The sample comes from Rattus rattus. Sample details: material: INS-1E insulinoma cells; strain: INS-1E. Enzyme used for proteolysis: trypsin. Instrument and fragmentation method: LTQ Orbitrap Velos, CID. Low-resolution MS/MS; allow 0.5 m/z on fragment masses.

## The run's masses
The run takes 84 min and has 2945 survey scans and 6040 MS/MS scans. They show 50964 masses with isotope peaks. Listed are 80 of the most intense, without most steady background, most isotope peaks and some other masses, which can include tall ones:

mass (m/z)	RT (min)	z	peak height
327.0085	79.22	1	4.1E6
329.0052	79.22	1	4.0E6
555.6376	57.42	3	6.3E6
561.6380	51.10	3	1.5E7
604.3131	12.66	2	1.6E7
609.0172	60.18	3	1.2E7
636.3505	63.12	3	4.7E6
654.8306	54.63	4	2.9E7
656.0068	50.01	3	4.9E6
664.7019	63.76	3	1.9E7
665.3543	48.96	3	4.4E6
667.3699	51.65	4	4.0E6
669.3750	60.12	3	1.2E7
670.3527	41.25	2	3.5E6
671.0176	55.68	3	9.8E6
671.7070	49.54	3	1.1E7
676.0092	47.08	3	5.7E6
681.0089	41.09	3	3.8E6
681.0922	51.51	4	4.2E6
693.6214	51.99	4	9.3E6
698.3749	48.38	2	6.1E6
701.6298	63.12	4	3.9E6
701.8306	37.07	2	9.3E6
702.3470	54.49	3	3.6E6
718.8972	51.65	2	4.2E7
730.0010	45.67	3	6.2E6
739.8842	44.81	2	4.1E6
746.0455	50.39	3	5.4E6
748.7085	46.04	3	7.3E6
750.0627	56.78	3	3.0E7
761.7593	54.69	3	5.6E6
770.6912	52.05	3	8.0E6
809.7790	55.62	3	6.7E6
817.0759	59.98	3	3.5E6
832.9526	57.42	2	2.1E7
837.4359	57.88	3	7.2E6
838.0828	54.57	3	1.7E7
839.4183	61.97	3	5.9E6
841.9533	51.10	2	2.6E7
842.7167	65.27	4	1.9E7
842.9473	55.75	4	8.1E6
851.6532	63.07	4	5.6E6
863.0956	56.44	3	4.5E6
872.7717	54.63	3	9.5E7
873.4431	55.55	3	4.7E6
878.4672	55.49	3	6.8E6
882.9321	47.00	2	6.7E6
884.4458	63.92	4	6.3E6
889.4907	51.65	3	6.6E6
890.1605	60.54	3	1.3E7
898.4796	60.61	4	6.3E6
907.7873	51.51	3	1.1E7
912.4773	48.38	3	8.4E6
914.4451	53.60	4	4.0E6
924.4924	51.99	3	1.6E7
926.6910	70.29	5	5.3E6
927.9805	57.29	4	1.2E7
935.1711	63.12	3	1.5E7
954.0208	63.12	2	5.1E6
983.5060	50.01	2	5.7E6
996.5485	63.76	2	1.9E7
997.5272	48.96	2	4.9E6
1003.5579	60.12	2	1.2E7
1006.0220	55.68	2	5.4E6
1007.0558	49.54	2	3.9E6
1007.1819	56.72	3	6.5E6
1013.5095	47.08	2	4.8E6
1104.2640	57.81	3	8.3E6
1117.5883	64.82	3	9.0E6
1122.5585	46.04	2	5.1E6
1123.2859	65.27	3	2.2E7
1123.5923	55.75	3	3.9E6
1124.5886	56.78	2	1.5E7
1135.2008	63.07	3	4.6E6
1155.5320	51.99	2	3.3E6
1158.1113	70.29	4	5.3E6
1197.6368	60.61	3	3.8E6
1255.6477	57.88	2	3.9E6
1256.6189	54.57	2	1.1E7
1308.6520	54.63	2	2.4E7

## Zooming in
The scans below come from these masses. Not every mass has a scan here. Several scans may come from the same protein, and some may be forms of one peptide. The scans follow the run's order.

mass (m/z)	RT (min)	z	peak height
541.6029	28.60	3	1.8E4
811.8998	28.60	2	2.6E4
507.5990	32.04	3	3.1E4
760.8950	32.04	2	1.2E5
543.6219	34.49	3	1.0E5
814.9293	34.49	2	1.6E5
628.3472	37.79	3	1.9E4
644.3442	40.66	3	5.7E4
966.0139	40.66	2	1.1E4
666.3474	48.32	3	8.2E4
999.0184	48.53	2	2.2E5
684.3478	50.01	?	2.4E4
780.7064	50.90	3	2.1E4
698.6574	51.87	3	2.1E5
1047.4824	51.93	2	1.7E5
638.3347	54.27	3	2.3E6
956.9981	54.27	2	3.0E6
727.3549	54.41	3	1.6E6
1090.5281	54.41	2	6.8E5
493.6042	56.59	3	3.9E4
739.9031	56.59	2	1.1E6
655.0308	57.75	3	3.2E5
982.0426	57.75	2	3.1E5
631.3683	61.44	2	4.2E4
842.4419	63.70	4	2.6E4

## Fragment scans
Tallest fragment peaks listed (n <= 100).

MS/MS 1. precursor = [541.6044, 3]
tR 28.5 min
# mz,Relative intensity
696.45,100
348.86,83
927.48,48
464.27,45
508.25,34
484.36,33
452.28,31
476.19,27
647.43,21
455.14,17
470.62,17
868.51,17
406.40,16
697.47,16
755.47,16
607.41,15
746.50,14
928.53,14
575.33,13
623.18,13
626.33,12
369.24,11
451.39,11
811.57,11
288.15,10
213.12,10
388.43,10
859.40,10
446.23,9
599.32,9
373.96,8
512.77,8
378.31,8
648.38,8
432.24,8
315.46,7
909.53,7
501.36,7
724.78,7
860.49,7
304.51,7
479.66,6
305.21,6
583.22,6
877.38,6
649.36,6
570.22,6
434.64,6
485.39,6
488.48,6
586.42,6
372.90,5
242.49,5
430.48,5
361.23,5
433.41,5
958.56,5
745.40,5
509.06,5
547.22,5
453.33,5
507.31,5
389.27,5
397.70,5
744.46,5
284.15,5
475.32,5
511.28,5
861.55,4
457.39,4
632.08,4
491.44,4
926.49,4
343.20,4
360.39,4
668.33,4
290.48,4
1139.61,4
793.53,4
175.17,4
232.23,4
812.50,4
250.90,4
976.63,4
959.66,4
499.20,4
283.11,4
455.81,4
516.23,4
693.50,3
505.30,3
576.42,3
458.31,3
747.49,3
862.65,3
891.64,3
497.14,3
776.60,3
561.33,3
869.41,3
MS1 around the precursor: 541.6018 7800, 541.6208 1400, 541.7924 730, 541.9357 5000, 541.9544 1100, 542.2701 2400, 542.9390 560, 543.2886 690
Peaks accounted for:
y(1) 175.17
y(2) 288.15
y(4) 484.36
y(5) 599.32
y(6) 696.45
y(6)(2+) 348.86
y(7) 811.57
y(7)(2+) 406.40
y(8) 868.51
y(11)(2+) 586.42
b(1) 452.28
b(3) 626.33
b(4) 755.47
b(4)(2+) 378.31
b(6) 927.48
b(6)(2+) 464.27
b(7)(2+) 512.77
b(8) 1139.61
a(2) 511.28
y(3)-H2O or b(4)-H2O(2+) 369.24
b(1) M+1 453.33
y(4) M+1 485.39
y(6) M+1 697.47
y(8) M+1 869.41
b(6) M+1 928.53
Possible peptides:
  (+304.21)-M(+15.99)SSEGDPDPVLR 0.99

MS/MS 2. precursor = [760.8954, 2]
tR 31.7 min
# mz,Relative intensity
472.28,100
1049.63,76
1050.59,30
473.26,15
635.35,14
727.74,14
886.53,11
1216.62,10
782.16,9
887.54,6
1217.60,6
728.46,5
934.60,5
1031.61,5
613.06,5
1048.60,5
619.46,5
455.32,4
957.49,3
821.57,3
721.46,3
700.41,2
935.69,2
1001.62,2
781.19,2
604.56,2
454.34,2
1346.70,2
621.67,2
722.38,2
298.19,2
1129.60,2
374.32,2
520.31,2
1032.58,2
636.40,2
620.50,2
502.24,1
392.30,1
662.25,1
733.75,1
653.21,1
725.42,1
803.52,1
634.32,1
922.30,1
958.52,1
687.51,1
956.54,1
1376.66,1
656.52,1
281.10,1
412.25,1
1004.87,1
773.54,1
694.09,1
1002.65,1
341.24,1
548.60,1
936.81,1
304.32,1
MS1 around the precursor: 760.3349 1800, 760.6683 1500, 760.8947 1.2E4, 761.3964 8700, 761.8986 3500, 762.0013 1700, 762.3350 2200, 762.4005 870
Peaks accounted for:
y(4) 472.28
y(6) 700.41
y(8) 886.53
y(9) 1001.62
b(3) 635.35
b(5) 821.57
b(6) 934.60
b(7) 1049.63
b(10) 1346.70
y(4)-H2O 454.34
y(4)-NH3 455.32
b(7)-H2O 1031.61
y(4) M+1 473.26
b(3) M+1 636.40
y(8) M+1 887.54
b(6) M+1 935.69
y(9) M+1 1002.65
b(7) M+1 1050.59
Possible peptides:
  (+304.21)-SQDSVLDPAER 0.99

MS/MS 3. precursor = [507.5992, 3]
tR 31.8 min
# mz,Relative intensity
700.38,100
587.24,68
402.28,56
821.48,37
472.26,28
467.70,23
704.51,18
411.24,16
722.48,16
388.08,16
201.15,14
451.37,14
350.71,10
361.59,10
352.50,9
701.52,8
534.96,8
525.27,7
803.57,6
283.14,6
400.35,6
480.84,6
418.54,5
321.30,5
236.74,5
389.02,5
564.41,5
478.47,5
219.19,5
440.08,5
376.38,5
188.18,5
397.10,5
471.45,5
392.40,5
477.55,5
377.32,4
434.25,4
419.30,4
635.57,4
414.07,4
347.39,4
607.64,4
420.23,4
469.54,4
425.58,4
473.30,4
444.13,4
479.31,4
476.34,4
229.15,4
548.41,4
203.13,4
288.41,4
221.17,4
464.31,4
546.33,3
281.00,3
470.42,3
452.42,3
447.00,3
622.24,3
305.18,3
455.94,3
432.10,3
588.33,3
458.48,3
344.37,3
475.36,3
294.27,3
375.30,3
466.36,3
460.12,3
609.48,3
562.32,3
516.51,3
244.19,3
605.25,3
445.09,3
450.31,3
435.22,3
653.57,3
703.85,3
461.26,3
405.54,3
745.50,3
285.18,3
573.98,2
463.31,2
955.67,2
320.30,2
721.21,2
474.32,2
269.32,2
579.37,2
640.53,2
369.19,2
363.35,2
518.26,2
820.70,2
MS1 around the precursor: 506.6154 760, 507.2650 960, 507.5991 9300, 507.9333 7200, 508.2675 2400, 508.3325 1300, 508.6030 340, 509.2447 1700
Same neutral mass as scan 2, at another charge and at about the same time. Shared peaks include that scan's b(5), y(4) and y(6).
Peaks accounted for:
y(3) 375.30
y(4) 472.26
y(5) 587.24
y(6) 700.38
y(6)(2+) 350.71
b(4) 722.48
b(5) 821.48
b(5)(2+) 411.24
b(6)(2+) 467.70
b(4)-H2O 704.51
b(5)-H2O(2+) 402.28
y(4) M+1 473.30
y(5) M+1 588.33
y(6) M+1 701.52
Possible peptides:
  (+304.21)-SQDSVLDPAER 0.99

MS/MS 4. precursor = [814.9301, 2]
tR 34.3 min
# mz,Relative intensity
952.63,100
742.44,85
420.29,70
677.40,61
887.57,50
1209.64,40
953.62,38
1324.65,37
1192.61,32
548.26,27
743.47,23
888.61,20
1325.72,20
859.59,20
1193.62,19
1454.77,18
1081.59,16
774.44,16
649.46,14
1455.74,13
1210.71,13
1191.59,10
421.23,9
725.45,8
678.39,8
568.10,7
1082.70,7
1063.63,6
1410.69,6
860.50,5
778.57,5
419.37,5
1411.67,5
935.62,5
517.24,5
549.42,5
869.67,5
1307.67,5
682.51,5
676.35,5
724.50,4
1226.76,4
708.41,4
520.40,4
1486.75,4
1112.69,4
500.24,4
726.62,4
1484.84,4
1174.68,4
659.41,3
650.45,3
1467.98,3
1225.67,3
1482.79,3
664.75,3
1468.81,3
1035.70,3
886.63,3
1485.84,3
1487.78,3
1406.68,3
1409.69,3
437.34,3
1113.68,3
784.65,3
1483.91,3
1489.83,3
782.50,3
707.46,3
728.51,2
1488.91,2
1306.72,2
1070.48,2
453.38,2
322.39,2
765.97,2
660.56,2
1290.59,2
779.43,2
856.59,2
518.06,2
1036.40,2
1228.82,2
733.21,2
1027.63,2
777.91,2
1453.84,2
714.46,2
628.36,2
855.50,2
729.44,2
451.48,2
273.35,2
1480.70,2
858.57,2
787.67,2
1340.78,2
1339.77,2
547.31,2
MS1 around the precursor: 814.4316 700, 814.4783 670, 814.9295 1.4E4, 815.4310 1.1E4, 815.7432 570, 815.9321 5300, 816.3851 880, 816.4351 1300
Peaks accounted for:
y(4) 517.24
y(6) 742.44
y(7) 855.50
y(8) 952.63
y(9) 1081.59
y(10) 1209.64
b(1) 420.29
b(2) 548.26
b(3) 677.40
b(4) 774.44
b(5) 887.57
b(7) 1112.69
b(8) 1226.76
b(9) 1339.77
b(10) 1454.77
y(5)-NH3 628.36
y(6)-H2O 724.50
y(6)-NH3 725.45
y(8)-NH3 935.62
y(9)-H2O 1063.63
y(10)-H2O 1191.59
y(10)-NH3 1192.61
b(3)-H2O 659.41
a(2) 520.40
a(3) 649.46
a(5) 859.59
b(1) M+1 421.23
b(2) M+1 549.42
b(3) M+1 678.39
y(6)-NH3 M+1 726.62
y(6) M+1 743.47
b(5) M+1 888.61
y(8) M+1 953.62
y(9) M+1 1082.70
b(7) M+1 1113.68
y(10)-NH3 M+1 1193.62
y(10) M+1 1210.71
b(9) M+1 1340.78
b(10) M+1 1455.74
Possible peptides:
  (+304.21)-DQEPIPQNIDR 0.99

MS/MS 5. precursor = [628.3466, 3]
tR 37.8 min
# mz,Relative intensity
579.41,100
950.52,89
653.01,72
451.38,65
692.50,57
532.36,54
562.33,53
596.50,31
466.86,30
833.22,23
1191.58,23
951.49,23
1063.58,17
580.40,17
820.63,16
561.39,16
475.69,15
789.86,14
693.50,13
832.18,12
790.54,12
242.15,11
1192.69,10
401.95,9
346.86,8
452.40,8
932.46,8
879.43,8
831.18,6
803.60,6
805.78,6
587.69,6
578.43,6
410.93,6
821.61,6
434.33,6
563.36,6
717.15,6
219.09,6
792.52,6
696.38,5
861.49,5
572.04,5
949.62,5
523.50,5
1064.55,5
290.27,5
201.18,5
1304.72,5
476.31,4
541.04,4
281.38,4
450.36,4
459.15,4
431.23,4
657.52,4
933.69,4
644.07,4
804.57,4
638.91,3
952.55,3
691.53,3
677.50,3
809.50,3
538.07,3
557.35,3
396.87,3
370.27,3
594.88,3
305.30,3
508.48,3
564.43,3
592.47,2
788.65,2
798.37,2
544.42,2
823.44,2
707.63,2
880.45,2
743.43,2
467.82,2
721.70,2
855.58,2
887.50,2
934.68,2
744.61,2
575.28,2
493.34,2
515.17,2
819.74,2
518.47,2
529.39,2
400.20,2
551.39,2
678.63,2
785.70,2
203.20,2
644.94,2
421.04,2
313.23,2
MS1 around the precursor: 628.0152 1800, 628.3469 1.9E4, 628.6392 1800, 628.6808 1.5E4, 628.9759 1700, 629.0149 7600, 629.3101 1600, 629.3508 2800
Peaks accounted for:
y(1) 451.38
y(2) 579.41
y(2)(2+) 290.27
y(3) 692.50
y(3)(2+) 346.86
y(4) 820.63
b(2) 562.33
b(3) 677.50
b(4) 792.52
b(5) 879.43
b(6) 950.52
b(6)(2+) 475.69
b(7) 1063.58
b(7)(2+) 532.36
b(8) 1191.58
b(8)(2+) 596.50
b(9) 1304.72
b(9)(2+) 653.01
y(2)-H2O 561.39
b(2)-H2O 544.42
b(6)-H2O 932.46
b(6)-H2O(2+) 466.86
y(1) M+1 452.40
b(2) M+1 563.36
y(2) M+1 580.40
y(3) M+1 693.50
y(4) M+1 821.61
b(5) M+1 880.45
b(6) M+1 951.49
b(7) M+1 1064.55
b(8) M+1 1192.69
Possible peptides:
  (+304.21)-EQDDSALQIQK(+304.21) 0.99

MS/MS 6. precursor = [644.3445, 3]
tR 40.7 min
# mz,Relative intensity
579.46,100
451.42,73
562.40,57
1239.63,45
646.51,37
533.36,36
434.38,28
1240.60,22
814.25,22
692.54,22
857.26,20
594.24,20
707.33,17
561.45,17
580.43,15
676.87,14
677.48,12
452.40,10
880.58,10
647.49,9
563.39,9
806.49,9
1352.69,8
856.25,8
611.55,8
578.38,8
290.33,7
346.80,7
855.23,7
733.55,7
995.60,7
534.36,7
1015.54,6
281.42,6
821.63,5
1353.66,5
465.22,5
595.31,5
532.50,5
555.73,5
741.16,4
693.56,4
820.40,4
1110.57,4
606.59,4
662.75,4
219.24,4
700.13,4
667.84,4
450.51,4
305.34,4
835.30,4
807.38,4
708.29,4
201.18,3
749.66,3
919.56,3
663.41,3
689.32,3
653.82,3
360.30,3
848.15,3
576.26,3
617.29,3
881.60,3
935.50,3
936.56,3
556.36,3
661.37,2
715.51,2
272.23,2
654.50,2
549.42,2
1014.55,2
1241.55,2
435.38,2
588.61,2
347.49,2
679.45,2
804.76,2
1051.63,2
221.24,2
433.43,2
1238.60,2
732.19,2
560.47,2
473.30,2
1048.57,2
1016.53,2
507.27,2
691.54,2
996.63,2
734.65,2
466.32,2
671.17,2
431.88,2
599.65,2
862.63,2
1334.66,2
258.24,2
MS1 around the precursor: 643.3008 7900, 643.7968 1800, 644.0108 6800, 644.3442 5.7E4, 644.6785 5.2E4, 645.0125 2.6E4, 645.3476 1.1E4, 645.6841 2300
Peaks accounted for:
y(1) 451.42
y(2) 579.46
y(3) 692.54
y(3)(2+) 346.80
y(4) 821.63
y(6) 1051.63
y(9)(2+) 700.13
y(10)(2+) 749.66
b(1) 434.38
b(2) 533.36
b(3) 646.51
b(4) 733.55
b(5) 880.58
b(6) 995.60
b(7) 1110.57
b(8) 1239.63
b(9) 1352.69
b(9)(2+) 676.87
y(2)-H2O 561.45
y(2)-NH3 562.40
y(5)-NH3 919.56
b(4)-H2O 715.51
b(1) M+1 435.38
y(1) M+1 452.40
b(2) M+1 534.36
y(2)-NH3 M+1 563.39
y(2) M+1 580.43
b(3) M+1 647.49
y(3) M+1 693.56
b(4) M+1 734.65
b(5) M+1 881.60
b(6) M+1 996.63
b(8) M+1 1240.60
b(9) M+1 1353.66
Possible peptides:
  (+304.21)-EVLSM(+15.99)DDEIQK(+304.21) 0.99

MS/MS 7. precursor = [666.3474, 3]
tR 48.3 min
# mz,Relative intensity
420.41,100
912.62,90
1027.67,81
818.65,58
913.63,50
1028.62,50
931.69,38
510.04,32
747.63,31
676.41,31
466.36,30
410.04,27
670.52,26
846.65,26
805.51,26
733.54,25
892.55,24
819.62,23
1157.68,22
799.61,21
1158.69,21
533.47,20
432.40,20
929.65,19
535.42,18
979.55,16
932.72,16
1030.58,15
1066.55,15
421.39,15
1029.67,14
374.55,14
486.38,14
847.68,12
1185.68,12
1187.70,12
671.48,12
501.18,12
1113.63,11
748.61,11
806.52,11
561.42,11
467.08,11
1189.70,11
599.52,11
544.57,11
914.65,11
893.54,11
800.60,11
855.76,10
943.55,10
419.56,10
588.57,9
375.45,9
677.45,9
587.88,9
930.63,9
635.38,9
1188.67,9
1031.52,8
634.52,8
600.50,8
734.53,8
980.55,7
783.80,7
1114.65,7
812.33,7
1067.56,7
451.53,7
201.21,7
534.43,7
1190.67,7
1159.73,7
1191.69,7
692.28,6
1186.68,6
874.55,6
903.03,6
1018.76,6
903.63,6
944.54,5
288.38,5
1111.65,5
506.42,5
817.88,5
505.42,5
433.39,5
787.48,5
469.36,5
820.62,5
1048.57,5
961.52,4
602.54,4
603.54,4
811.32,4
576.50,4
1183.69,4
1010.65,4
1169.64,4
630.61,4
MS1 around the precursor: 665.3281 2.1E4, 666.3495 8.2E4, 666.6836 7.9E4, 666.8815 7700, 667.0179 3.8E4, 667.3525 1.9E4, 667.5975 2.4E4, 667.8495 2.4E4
Peaks accounted for:
y(2) 288.38
y(4) 432.40
y(5) 561.42
y(6) 676.41
y(7) 805.51
y(8) 892.55
y(9) 979.55
y(10) 1066.55
b(2) 535.42
b(4) 747.63
b(5) 818.65
b(6) 931.69
b(7) 1018.76
b(7)(2+) 510.04
b(14)(2+) 855.76
y(8)-H2O 874.55
y(9)-H2O 961.52
y(10)-H2O 1048.57
b(8)-H2O(2+) 544.57
b(14)-H2O(2+) 846.65
y(4) M+1 433.39
y(6) M+1 677.45
b(4) M+1 748.61
y(7) M+1 806.52
b(5) M+1 819.62
y(8) M+1 893.54
b(6) M+1 932.72
y(9) M+1 980.55
y(10) M+1 1067.56
Possible peptides:
  (+304.21)-TELVAISSSEDEGSLR 0.99

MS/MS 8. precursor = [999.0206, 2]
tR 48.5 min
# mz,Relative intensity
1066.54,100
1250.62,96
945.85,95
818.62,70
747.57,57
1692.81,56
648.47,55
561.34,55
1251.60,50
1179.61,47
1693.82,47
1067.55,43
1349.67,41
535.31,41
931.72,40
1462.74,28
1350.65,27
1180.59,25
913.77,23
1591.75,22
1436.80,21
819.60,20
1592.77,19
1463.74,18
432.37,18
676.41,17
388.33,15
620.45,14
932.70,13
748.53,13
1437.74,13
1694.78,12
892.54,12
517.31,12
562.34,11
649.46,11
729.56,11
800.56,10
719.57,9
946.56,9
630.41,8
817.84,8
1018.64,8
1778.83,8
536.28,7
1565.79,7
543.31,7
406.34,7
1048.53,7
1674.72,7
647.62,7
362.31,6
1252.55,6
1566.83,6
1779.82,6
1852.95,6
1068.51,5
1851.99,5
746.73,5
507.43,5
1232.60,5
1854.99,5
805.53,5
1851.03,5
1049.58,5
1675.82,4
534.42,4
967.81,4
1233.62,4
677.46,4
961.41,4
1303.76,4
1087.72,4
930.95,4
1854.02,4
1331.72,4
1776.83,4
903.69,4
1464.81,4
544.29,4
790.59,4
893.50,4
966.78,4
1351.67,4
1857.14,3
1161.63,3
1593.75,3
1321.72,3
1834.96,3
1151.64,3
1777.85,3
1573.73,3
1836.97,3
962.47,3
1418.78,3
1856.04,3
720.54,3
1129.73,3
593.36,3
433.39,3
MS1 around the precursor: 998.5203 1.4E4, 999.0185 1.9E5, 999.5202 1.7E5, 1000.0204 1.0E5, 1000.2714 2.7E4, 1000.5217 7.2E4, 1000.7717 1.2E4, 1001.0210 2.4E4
The same neutral mass as scan 7, in a different charge state and at about the same time. Recurring here: that scan's b(6), b(7), y(4), y(5), y(6), y(7), y(8) and y(10).
Peaks accounted for:
y(4) 432.37
y(5) 561.34
y(6) 676.41
y(7) 805.53
y(8) 892.54
y(10) 1066.54
y(11) 1179.61
y(12) 1250.62
y(13) 1349.67
y(14) 1462.74
y(15) 1591.75
b(1) 406.34
b(2) 535.31
b(3) 648.47
b(4) 747.57
b(5) 818.62
b(6) 931.72
b(7) 1018.64
b(10) 1321.72
b(11) 1436.80
b(12) 1565.79
y(5)-H2O 543.31
y(9)-H2O 961.41
y(10)-H2O 1048.53
y(11)-H2O 1161.63
y(12)-H2O 1232.60
y(13)-H2O 1331.72
y(15)-H2O 1573.73
b(2)-H2O 517.31
b(3)-H2O 630.41
b(4)-H2O 729.56
b(5)-H2O 800.56
b(6)-H2O 913.77
b(8)-H2O 1087.72
b(10)-H2O 1303.76
b(11)-H2O 1418.78
a(2) 507.43
a(3) 620.45
a(4) 719.57
a(5) 790.59
a(6) 903.69
y(4) M+1 433.39
b(2) M+1 536.28
y(5) M+1 562.34
b(3) M+1 649.46
y(6) M+1 677.46
b(4) M+1 748.53
b(5) M+1 819.60
y(8) M+1 893.50
b(6) M+1 932.70
y(10) M+1 1067.55
y(11) M+1 1180.59
y(12) M+1 1251.60
y(13) M+1 1350.65
b(11) M+1 1437.74
y(14) M+1 1463.74
b(12) M+1 1566.83
y(15) M+1 1592.77
Possible peptides:
  (+304.21)-TELVAISSSEDEGSLR 0.99

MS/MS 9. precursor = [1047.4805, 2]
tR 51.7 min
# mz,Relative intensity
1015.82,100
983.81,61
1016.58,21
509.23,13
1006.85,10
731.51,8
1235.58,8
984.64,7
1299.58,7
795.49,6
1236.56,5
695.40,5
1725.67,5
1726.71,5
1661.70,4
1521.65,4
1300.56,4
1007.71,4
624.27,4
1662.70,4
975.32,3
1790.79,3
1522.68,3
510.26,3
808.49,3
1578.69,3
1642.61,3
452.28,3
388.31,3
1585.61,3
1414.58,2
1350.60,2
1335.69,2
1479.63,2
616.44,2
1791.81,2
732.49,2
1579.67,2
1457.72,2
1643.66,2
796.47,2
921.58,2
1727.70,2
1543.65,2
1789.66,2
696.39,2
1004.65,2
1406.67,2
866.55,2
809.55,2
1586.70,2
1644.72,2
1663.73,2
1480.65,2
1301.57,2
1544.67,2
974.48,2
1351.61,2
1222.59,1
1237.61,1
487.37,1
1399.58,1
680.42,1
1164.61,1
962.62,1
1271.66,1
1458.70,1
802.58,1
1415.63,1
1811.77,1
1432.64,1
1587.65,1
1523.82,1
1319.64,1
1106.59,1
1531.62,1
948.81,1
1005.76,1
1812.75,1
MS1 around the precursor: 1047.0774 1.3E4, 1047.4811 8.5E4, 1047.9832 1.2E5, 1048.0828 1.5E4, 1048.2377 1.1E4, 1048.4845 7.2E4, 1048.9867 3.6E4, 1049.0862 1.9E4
Peaks accounted for:
y(4) 509.23
y(5) 624.27
y(6) 695.40
y(7) 808.49
y(11) 1299.58
y(12) 1414.58
y(14) 1642.61
b(1) 452.28
b(4) 795.49
b(11) 1585.61
y(4) M+1 510.26
y(6) M+1 696.39
b(4) M+1 796.47
y(7) M+1 809.55
y(11) M+1 1300.56
y(12) M+1 1415.63
b(11) M+1 1586.70
y(14) M+1 1643.66
Possible peptides:
  (+304.21)-M(+15.99)VEDAC(+57.02)M(+15.99)LLADYNGR 0.90

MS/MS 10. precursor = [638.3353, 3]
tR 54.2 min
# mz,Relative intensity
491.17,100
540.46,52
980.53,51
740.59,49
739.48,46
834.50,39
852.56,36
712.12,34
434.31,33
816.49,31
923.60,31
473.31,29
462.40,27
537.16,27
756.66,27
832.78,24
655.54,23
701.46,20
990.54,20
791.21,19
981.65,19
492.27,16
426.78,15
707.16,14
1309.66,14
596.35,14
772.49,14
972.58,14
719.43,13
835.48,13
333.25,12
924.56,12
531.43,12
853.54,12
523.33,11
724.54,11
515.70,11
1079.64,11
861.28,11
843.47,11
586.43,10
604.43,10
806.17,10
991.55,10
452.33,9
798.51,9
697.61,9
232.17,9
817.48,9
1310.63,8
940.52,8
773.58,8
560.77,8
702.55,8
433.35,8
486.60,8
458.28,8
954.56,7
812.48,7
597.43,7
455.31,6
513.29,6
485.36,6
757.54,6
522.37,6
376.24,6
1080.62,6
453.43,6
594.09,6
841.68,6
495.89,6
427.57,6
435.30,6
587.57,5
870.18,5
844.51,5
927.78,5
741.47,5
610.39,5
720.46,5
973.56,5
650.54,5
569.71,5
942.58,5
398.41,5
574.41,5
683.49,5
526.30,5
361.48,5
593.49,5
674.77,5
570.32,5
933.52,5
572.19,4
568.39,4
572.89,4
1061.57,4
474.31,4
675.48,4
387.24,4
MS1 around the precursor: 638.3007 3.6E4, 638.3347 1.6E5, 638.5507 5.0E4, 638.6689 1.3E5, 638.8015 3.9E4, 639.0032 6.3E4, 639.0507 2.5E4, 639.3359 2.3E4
Peaks accounted for:
y(2) 232.17
y(3) 333.25
y(4) 434.31
y(6) 604.43
y(7) 719.43
y(8) 834.50
y(9) 933.52
y(10) 990.54
y(10)(2+) 495.89
y(11) 1061.57
b(1) 452.33
b(2) 523.33
b(3) 610.39
b(4) 739.48
b(5) 852.56
b(6) 923.60
b(7) 980.53
b(8) 1079.64
b(8)(2+) 540.46
b(10) 1309.66
b(10)(2+) 655.54
b(11)(2+) 712.12
b(12)(2+) 740.59
b(13)(2+) 791.21
b(14)(2+) 841.68
b(15)(2+) 870.18
y(5)-H2O 473.31
y(6)-H2O 586.43
y(7)-H2O 701.46
y(10)-H2O 972.58
y(5) or b(7)(2+) 491.17
y(11)(2+) or b(8)-H2O(2+) 531.43
y(4) M+1 435.30
y(7)-H2O M+1 702.55
y(7) M+1 720.46
y(8) M+1 835.48
b(5) M+1 853.54
b(6) M+1 924.56
b(7) M+1 981.65
y(10) M+1 991.55
b(8) M+1 1080.62
b(10) M+1 1310.63
Possible peptides:
  (+304.21)-FASEIAGVDDLGTTGR 0.99

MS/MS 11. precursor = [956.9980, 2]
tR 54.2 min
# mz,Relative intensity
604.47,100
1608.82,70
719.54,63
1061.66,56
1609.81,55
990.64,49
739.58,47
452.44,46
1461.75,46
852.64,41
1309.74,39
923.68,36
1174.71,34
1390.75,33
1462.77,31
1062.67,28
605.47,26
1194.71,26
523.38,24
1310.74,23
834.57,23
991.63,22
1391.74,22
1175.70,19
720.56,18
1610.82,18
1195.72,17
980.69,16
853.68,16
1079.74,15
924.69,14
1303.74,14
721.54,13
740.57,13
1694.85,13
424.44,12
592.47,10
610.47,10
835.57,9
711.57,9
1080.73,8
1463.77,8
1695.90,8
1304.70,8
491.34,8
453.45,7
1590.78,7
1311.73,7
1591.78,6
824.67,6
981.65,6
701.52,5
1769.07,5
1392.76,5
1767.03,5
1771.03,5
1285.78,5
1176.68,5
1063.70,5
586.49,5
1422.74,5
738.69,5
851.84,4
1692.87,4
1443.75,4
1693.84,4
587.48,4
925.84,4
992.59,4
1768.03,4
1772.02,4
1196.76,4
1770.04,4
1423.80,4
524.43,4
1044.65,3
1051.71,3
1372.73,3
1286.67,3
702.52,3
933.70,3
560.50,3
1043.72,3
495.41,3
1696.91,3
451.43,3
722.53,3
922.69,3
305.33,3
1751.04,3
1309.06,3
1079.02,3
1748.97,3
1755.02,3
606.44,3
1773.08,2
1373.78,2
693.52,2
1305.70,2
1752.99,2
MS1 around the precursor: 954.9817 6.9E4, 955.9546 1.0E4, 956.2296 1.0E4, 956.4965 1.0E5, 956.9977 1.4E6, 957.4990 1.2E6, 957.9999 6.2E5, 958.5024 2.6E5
Same neutral mass as scan 10, at another charge and at about the same time. Recurring here: scan 10's b(7), b(8), b(10), y(6), y(7), y(9), y(10) and y(11).
Peaks accounted for:
y(5) 491.34
y(6) 604.47
y(7) 719.54
y(9) 933.70
y(10) 990.64
y(11) 1061.66
y(12) 1174.71
y(13) 1303.74
y(14) 1390.75
y(15) 1461.75
b(1) 452.44
b(2) 523.38
b(3) 610.47
b(4) 739.58
b(5) 852.64
b(6) 923.68
b(7) 980.69
b(8) 1079.74
b(9) 1194.71
b(10) 1309.74
b(11) 1422.74
y(6)-H2O 586.49
y(7)-H2O 701.52
y(11)-H2O 1043.72
y(11)-NH3 1044.65
y(13)-H2O 1285.78
y(14)-H2O 1372.73
y(15)-H2O 1443.75
b(3)-H2O 592.47
a(1) 424.44
a(2) 495.41
a(4) 711.57
a(5) 824.67
a(8) 1051.71
b(5)-H2O or y(8) 834.57
b(1) M+1 453.45
b(2) M+1 524.43
y(6) M+1 605.47
y(7) M+1 720.56
b(4) M+1 740.57
b(5) M+1 853.68
b(6) M+1 924.69
b(7) M+1 981.65
y(10) M+1 991.63
y(11) M+1 1062.67
b(8) M+1 1080.73
y(12) M+1 1175.70
b(9) M+1 1195.72
y(13) M+1 1304.70
b(10) M+1 1310.74
y(14) M+1 1391.74
b(11) M+1 1423.80
y(15) M+1 1462.77
Possible peptides:
  (+304.21)-FASEIAGVDDLGTTGR 0.99

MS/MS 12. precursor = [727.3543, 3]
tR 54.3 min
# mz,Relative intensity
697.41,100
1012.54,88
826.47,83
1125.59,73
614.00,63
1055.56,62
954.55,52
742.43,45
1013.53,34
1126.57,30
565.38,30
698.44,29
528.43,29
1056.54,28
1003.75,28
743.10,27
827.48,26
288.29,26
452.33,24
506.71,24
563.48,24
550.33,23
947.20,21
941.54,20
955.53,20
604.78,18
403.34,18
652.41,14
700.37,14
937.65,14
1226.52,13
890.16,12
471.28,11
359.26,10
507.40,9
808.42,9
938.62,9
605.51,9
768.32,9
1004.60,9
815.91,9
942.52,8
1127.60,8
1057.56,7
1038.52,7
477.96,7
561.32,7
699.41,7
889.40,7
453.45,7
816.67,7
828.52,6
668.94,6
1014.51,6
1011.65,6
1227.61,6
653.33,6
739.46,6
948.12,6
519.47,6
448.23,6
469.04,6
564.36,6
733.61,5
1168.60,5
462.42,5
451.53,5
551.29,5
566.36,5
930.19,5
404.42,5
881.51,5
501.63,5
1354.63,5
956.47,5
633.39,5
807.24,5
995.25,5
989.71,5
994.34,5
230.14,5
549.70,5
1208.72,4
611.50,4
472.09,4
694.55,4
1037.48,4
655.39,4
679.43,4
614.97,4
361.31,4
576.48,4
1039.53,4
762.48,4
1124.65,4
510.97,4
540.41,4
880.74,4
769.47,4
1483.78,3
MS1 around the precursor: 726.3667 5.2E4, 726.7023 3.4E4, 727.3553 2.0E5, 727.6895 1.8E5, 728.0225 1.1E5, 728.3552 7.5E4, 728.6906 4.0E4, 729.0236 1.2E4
Peaks accounted for:
y(2) 288.29
y(3) 403.34
y(4) 550.33
y(5) 697.41
y(7) 954.55
y(8) 1055.56
y(8)(2+) 528.43
y(9) 1168.60
b(1) 452.33
b(2) 565.38
b(3) 652.41
b(4) 739.46
b(6) 941.54
b(6)(2+) 471.28
b(7) 1012.54
b(8) 1125.59
b(8)(2+) 563.48
b(9)(2+) 614.00
b(11) 1483.78
b(11)(2+) 742.43
b(12)(2+) 815.91
b(14)(2+) 947.20
b(15)(2+) 1003.75
y(5)-H2O 679.43
y(8)-NH3 1038.52
b(9)-H2O 1208.72
b(9)-H2O(2+) 604.78
y(14)(2+) or y(6)-H2O 808.42
y(6) or b(5) 826.47
y(3) M+1 404.42
b(1) M+1 453.45
y(4) M+1 551.29
b(2) M+1 566.36
b(3) M+1 653.33
y(5) M+1 698.44
b(6) M+1 942.52
y(7) M+1 955.53
b(7) M+1 1013.53
y(8)-NH3 M+1 1039.53
y(8) M+1 1056.54
b(8) M+1 1126.57
Possible peptides:
  (+304.21)-M(+15.99)ISSSDAITQEFM(+15.99)DLR 0.99

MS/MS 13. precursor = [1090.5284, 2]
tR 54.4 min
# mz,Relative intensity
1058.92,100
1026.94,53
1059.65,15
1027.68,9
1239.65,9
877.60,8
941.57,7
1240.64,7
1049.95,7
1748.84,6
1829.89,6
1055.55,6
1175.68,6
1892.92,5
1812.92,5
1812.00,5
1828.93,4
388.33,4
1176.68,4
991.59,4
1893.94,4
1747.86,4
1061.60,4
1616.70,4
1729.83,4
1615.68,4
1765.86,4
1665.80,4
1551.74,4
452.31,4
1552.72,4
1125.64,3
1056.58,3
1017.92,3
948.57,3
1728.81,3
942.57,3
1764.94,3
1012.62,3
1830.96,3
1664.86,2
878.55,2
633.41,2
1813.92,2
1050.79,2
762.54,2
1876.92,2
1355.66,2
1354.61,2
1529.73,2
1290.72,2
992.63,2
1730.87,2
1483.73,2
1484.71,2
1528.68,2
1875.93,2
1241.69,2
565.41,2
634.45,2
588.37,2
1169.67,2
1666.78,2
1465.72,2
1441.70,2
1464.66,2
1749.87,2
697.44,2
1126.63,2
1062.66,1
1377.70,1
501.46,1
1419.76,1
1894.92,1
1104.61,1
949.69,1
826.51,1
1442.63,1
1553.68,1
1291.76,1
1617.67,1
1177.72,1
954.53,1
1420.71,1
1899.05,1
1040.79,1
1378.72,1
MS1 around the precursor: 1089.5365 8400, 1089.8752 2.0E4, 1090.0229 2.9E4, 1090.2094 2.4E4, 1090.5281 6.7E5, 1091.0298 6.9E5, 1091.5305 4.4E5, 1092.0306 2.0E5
The same neutral mass as scan 12, at another charge and at about the same time. Recurring here: that scan's b(1), b(6), b(7), b(8) and y(8).
Peaks accounted for:
y(8) 1055.55
y(10) 1239.65
y(14) 1615.68
y(15) 1728.81
b(1) 452.31
b(6) 941.57
b(7) 1012.62
b(8) 1125.64
b(14) 1892.92
b(6) M+1 942.57
y(8) M+1 1056.58
b(8) M+1 1126.63
y(10) M+1 1240.64
y(14) M+1 1616.70
b(14) M+1 1893.94
Possible peptides:
  (+304.21)-M(+15.99)ISSSDAITQEFM(+15.99)DLR 0.90

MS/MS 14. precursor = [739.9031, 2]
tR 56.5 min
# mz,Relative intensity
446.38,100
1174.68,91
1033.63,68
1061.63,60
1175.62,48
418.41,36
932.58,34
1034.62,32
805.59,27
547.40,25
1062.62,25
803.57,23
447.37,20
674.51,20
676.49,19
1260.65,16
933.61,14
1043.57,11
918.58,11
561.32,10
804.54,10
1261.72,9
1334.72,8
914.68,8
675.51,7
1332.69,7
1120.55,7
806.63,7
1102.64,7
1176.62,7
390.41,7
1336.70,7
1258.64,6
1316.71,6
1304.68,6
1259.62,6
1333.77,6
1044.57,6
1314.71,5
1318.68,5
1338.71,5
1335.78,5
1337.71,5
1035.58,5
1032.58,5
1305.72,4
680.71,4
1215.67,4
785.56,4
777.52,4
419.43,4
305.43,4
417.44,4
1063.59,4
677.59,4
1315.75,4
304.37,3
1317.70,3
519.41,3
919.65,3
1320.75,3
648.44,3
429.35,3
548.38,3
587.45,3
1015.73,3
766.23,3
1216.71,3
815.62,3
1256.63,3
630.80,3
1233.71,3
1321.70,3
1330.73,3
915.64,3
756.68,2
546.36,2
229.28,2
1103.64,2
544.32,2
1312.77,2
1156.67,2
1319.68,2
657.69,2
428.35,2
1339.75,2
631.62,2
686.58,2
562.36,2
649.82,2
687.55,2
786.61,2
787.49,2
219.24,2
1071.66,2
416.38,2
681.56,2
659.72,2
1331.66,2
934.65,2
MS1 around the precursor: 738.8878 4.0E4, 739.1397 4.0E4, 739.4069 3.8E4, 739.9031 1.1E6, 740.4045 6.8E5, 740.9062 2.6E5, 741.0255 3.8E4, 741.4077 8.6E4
Peaks accounted for:
y(4) 446.38
y(5) 561.32
y(6) 674.51
y(7) 803.57
y(8) 932.58
y(9) 1061.63
b(1) 418.41
b(2) 547.40
b(3) 676.49
b(4) 805.59
b(5) 918.58
b(6) 1033.63
b(8) 1233.71
y(2)-NH3 229.28
y(4)-H2O 428.35
y(4)-NH3 429.35
y(7)-H2O 785.56
y(9)-H2O 1043.57
b(7)-H2O 1102.64
b(8)-H2O 1215.67
a(1) 390.41
a(2) 519.41
a(3) 648.44
a(4) 777.52
b(1) M+1 419.43
y(4) M+1 447.37
b(2) M+1 548.38
y(5) M+1 562.36
y(6) M+1 675.51
b(3) M+1 677.59
y(7)-H2O M+1 786.61
y(7) M+1 804.54
b(4) M+1 806.63
b(5) M+1 919.65
y(8) M+1 933.61
b(6) M+1 1034.62
y(9) M+1 1062.62
b(7)-H2O M+1 1103.64
b(8)-H2O M+1 1216.71
Possible peptides:
  (+304.21)-LEEEIDSLAR 0.99

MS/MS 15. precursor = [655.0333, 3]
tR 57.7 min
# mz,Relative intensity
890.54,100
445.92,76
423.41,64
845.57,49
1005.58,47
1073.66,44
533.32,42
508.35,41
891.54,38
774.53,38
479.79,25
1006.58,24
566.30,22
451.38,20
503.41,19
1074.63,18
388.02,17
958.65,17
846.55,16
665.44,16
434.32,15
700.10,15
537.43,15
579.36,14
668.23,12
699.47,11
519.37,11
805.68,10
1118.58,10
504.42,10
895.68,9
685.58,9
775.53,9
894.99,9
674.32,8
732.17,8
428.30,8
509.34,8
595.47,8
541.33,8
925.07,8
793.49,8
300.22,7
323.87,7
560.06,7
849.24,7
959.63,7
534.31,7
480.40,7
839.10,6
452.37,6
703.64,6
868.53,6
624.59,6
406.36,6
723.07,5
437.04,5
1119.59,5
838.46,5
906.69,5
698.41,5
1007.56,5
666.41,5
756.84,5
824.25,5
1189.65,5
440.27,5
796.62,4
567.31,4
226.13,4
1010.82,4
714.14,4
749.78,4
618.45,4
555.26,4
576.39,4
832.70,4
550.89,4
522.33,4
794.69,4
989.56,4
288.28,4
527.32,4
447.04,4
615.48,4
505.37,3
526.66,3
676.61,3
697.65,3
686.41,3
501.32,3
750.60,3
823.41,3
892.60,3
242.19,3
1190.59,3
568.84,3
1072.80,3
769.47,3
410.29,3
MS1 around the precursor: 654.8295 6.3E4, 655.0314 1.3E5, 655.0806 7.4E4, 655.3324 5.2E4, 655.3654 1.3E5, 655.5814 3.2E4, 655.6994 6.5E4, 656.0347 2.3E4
Peaks accounted for:
y(2) 288.28
y(3) 451.38
y(4) 566.30
y(5) 665.44
y(6) 793.49
y(7) 890.54
y(7)(2+) 445.92
y(8) 1005.58
y(8)(2+) 503.41
y(9) 1118.58
y(10) 1189.65
y(10)(2+) 595.47
b(1) 434.32
b(2) 533.32
b(4) 774.53
b(5) 845.57
b(5)(2+) 423.41
b(6) 958.65
b(7) 1073.66
b(7)(2+) 537.43
b(10)(2+) 699.47
b(12)(2+) 838.46
b(13)(2+) 894.99
a(1) 406.36
a(3) 618.45
y(3) M+1 452.37
b(2) M+1 534.31
y(4) M+1 567.31
y(5) M+1 666.41
b(4) M+1 775.53
y(6) M+1 794.69
b(5) M+1 846.55
y(7) M+1 891.54
b(6) M+1 959.63
y(8) M+1 1006.58
b(7) M+1 1074.63
y(9) M+1 1119.59
y(10) M+1 1190.59
Possible peptides:
  (+304.21)-EVLQALDPQVDYLR 0.99

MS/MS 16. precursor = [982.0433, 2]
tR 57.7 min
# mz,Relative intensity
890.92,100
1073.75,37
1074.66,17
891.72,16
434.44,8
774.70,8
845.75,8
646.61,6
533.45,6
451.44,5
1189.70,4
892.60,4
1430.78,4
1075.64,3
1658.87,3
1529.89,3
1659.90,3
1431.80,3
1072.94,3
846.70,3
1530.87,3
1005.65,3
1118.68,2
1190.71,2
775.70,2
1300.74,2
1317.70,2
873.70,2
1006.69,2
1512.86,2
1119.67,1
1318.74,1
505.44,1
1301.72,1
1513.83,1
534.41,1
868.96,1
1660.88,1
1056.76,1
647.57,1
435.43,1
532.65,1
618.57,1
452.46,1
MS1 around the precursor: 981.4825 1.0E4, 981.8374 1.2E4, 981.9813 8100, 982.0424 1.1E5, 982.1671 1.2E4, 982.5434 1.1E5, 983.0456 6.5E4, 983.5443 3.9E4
Same neutral mass as scan 15, in a different charge state and at about the same time. The peaks in common include that scan's b(4), b(5), b(7), y(3), y(7), y(8), y(9) and y(10).
Peaks accounted for:
y(3) 451.44
y(7) 890.92
y(8) 1005.65
y(9) 1118.68
y(10) 1189.70
y(12) 1430.78
y(13) 1529.89
b(1) 434.44
b(2) 533.45
b(3) 646.61
b(4) 774.70
b(5) 845.75
b(7) 1073.75
b(12)-NH3 1658.87
b(1) M+1 435.43
y(3) M+1 452.46
b(2) M+1 534.41
b(4) M+1 775.70
b(5) M+1 846.70
y(7) M+1 891.72
y(8) M+1 1006.69
b(7) M+1 1074.66
y(9) M+1 1119.67
y(10) M+1 1190.71
y(12) M+1 1431.80
y(13) M+1 1530.87
b(12)-NH3 M+1 1659.90
Possible peptides:
  (+304.21)-EVLQALDPQVDYLR 0.99

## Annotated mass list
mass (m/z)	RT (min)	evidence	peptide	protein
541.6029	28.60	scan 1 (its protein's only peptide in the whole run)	(+304.21)-M(+15.99)SSEGDPDPVLR	Dhx35 (rests on one peptide)
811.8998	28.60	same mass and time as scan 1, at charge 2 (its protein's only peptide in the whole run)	(+304.21)-M(+15.99)SSEGDPDPVLR	Dhx35 (rests on one peptide)
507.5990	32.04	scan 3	(+304.21)-SQDSVLDPAER	Macf1
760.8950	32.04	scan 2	(+304.21)-SQDSVLDPAER	Macf1
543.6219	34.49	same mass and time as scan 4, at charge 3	(+304.21)-DQEPIPQNIDR	Macf1
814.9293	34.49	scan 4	(+304.21)-DQEPIPQNIDR	Macf1
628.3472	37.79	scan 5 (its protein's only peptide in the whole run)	(+304.21)-EQDDSALQIQK(+304.21)	Mtmr12 (rests on one peptide)
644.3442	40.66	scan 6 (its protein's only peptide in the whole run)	(+304.21)-EVLSM(+15.99)DDEIQK(+304.21)	Gfpt1 (rests on one peptide)
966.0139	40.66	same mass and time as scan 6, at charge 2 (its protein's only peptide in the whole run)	(+304.21)-EVLSM(+15.99)DDEIQK(+304.21)	Gfpt1 (rests on one peptide)
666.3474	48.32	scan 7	(+304.21)-TELVAISSSEDEGSLR	Macf1
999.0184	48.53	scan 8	(+304.21)-TELVAISSSEDEGSLR	Macf1
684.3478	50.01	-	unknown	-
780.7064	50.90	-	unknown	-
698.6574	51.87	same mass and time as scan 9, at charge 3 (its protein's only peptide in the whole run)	(+304.21)-M(+15.99)VEDAC(+57.02)M(+15.99)LLADYNGR	Regulation of nuclear pre-mRNA domain-containing protein 1A (A6J2K6) (rests on one peptide)
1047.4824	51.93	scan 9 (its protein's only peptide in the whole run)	(+304.21)-M(+15.99)VEDAC(+57.02)M(+15.99)LLADYNGR	Regulation of nuclear pre-mRNA domain-containing protein 1A (A6J2K6) (rests on one peptide)
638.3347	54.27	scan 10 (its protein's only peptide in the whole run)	(+304.21)-FASEIAGVDDLGTTGR	Ndufs1 (rests on one peptide)
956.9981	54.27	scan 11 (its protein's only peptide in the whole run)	(+304.21)-FASEIAGVDDLGTTGR	Ndufs1 (rests on one peptide)
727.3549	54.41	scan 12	(+304.21)-M(+15.99)ISSSDAITQEFM(+15.99)DLR	Macf1
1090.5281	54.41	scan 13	(+304.21)-M(+15.99)ISSSDAITQEFM(+15.99)DLR	Macf1
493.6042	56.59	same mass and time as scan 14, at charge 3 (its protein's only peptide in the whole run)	(+304.21)-LEEEIDSLAR	Npdc1 (rests on one peptide)
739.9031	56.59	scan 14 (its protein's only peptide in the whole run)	(+304.21)-LEEEIDSLAR	Npdc1 (rests on one peptide)
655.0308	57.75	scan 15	(+304.21)-EVLQALDPQVDYLR	Macf1
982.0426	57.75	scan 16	(+304.21)-EVLQALDPQVDYLR	Macf1
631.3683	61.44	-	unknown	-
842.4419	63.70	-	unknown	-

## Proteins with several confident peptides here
- Scans 2, 3, 4, 7, 8, 12, 13, 15 and 16: 5 peptides of Microtubule-actin cross-linking factor 1 (Macf1, D3ZHV2, Rattus norvegicus). These scans cover residues 57-67, 572-587, 1374-1389, 2995-3008 and 4947-4957 of its 5430 residues.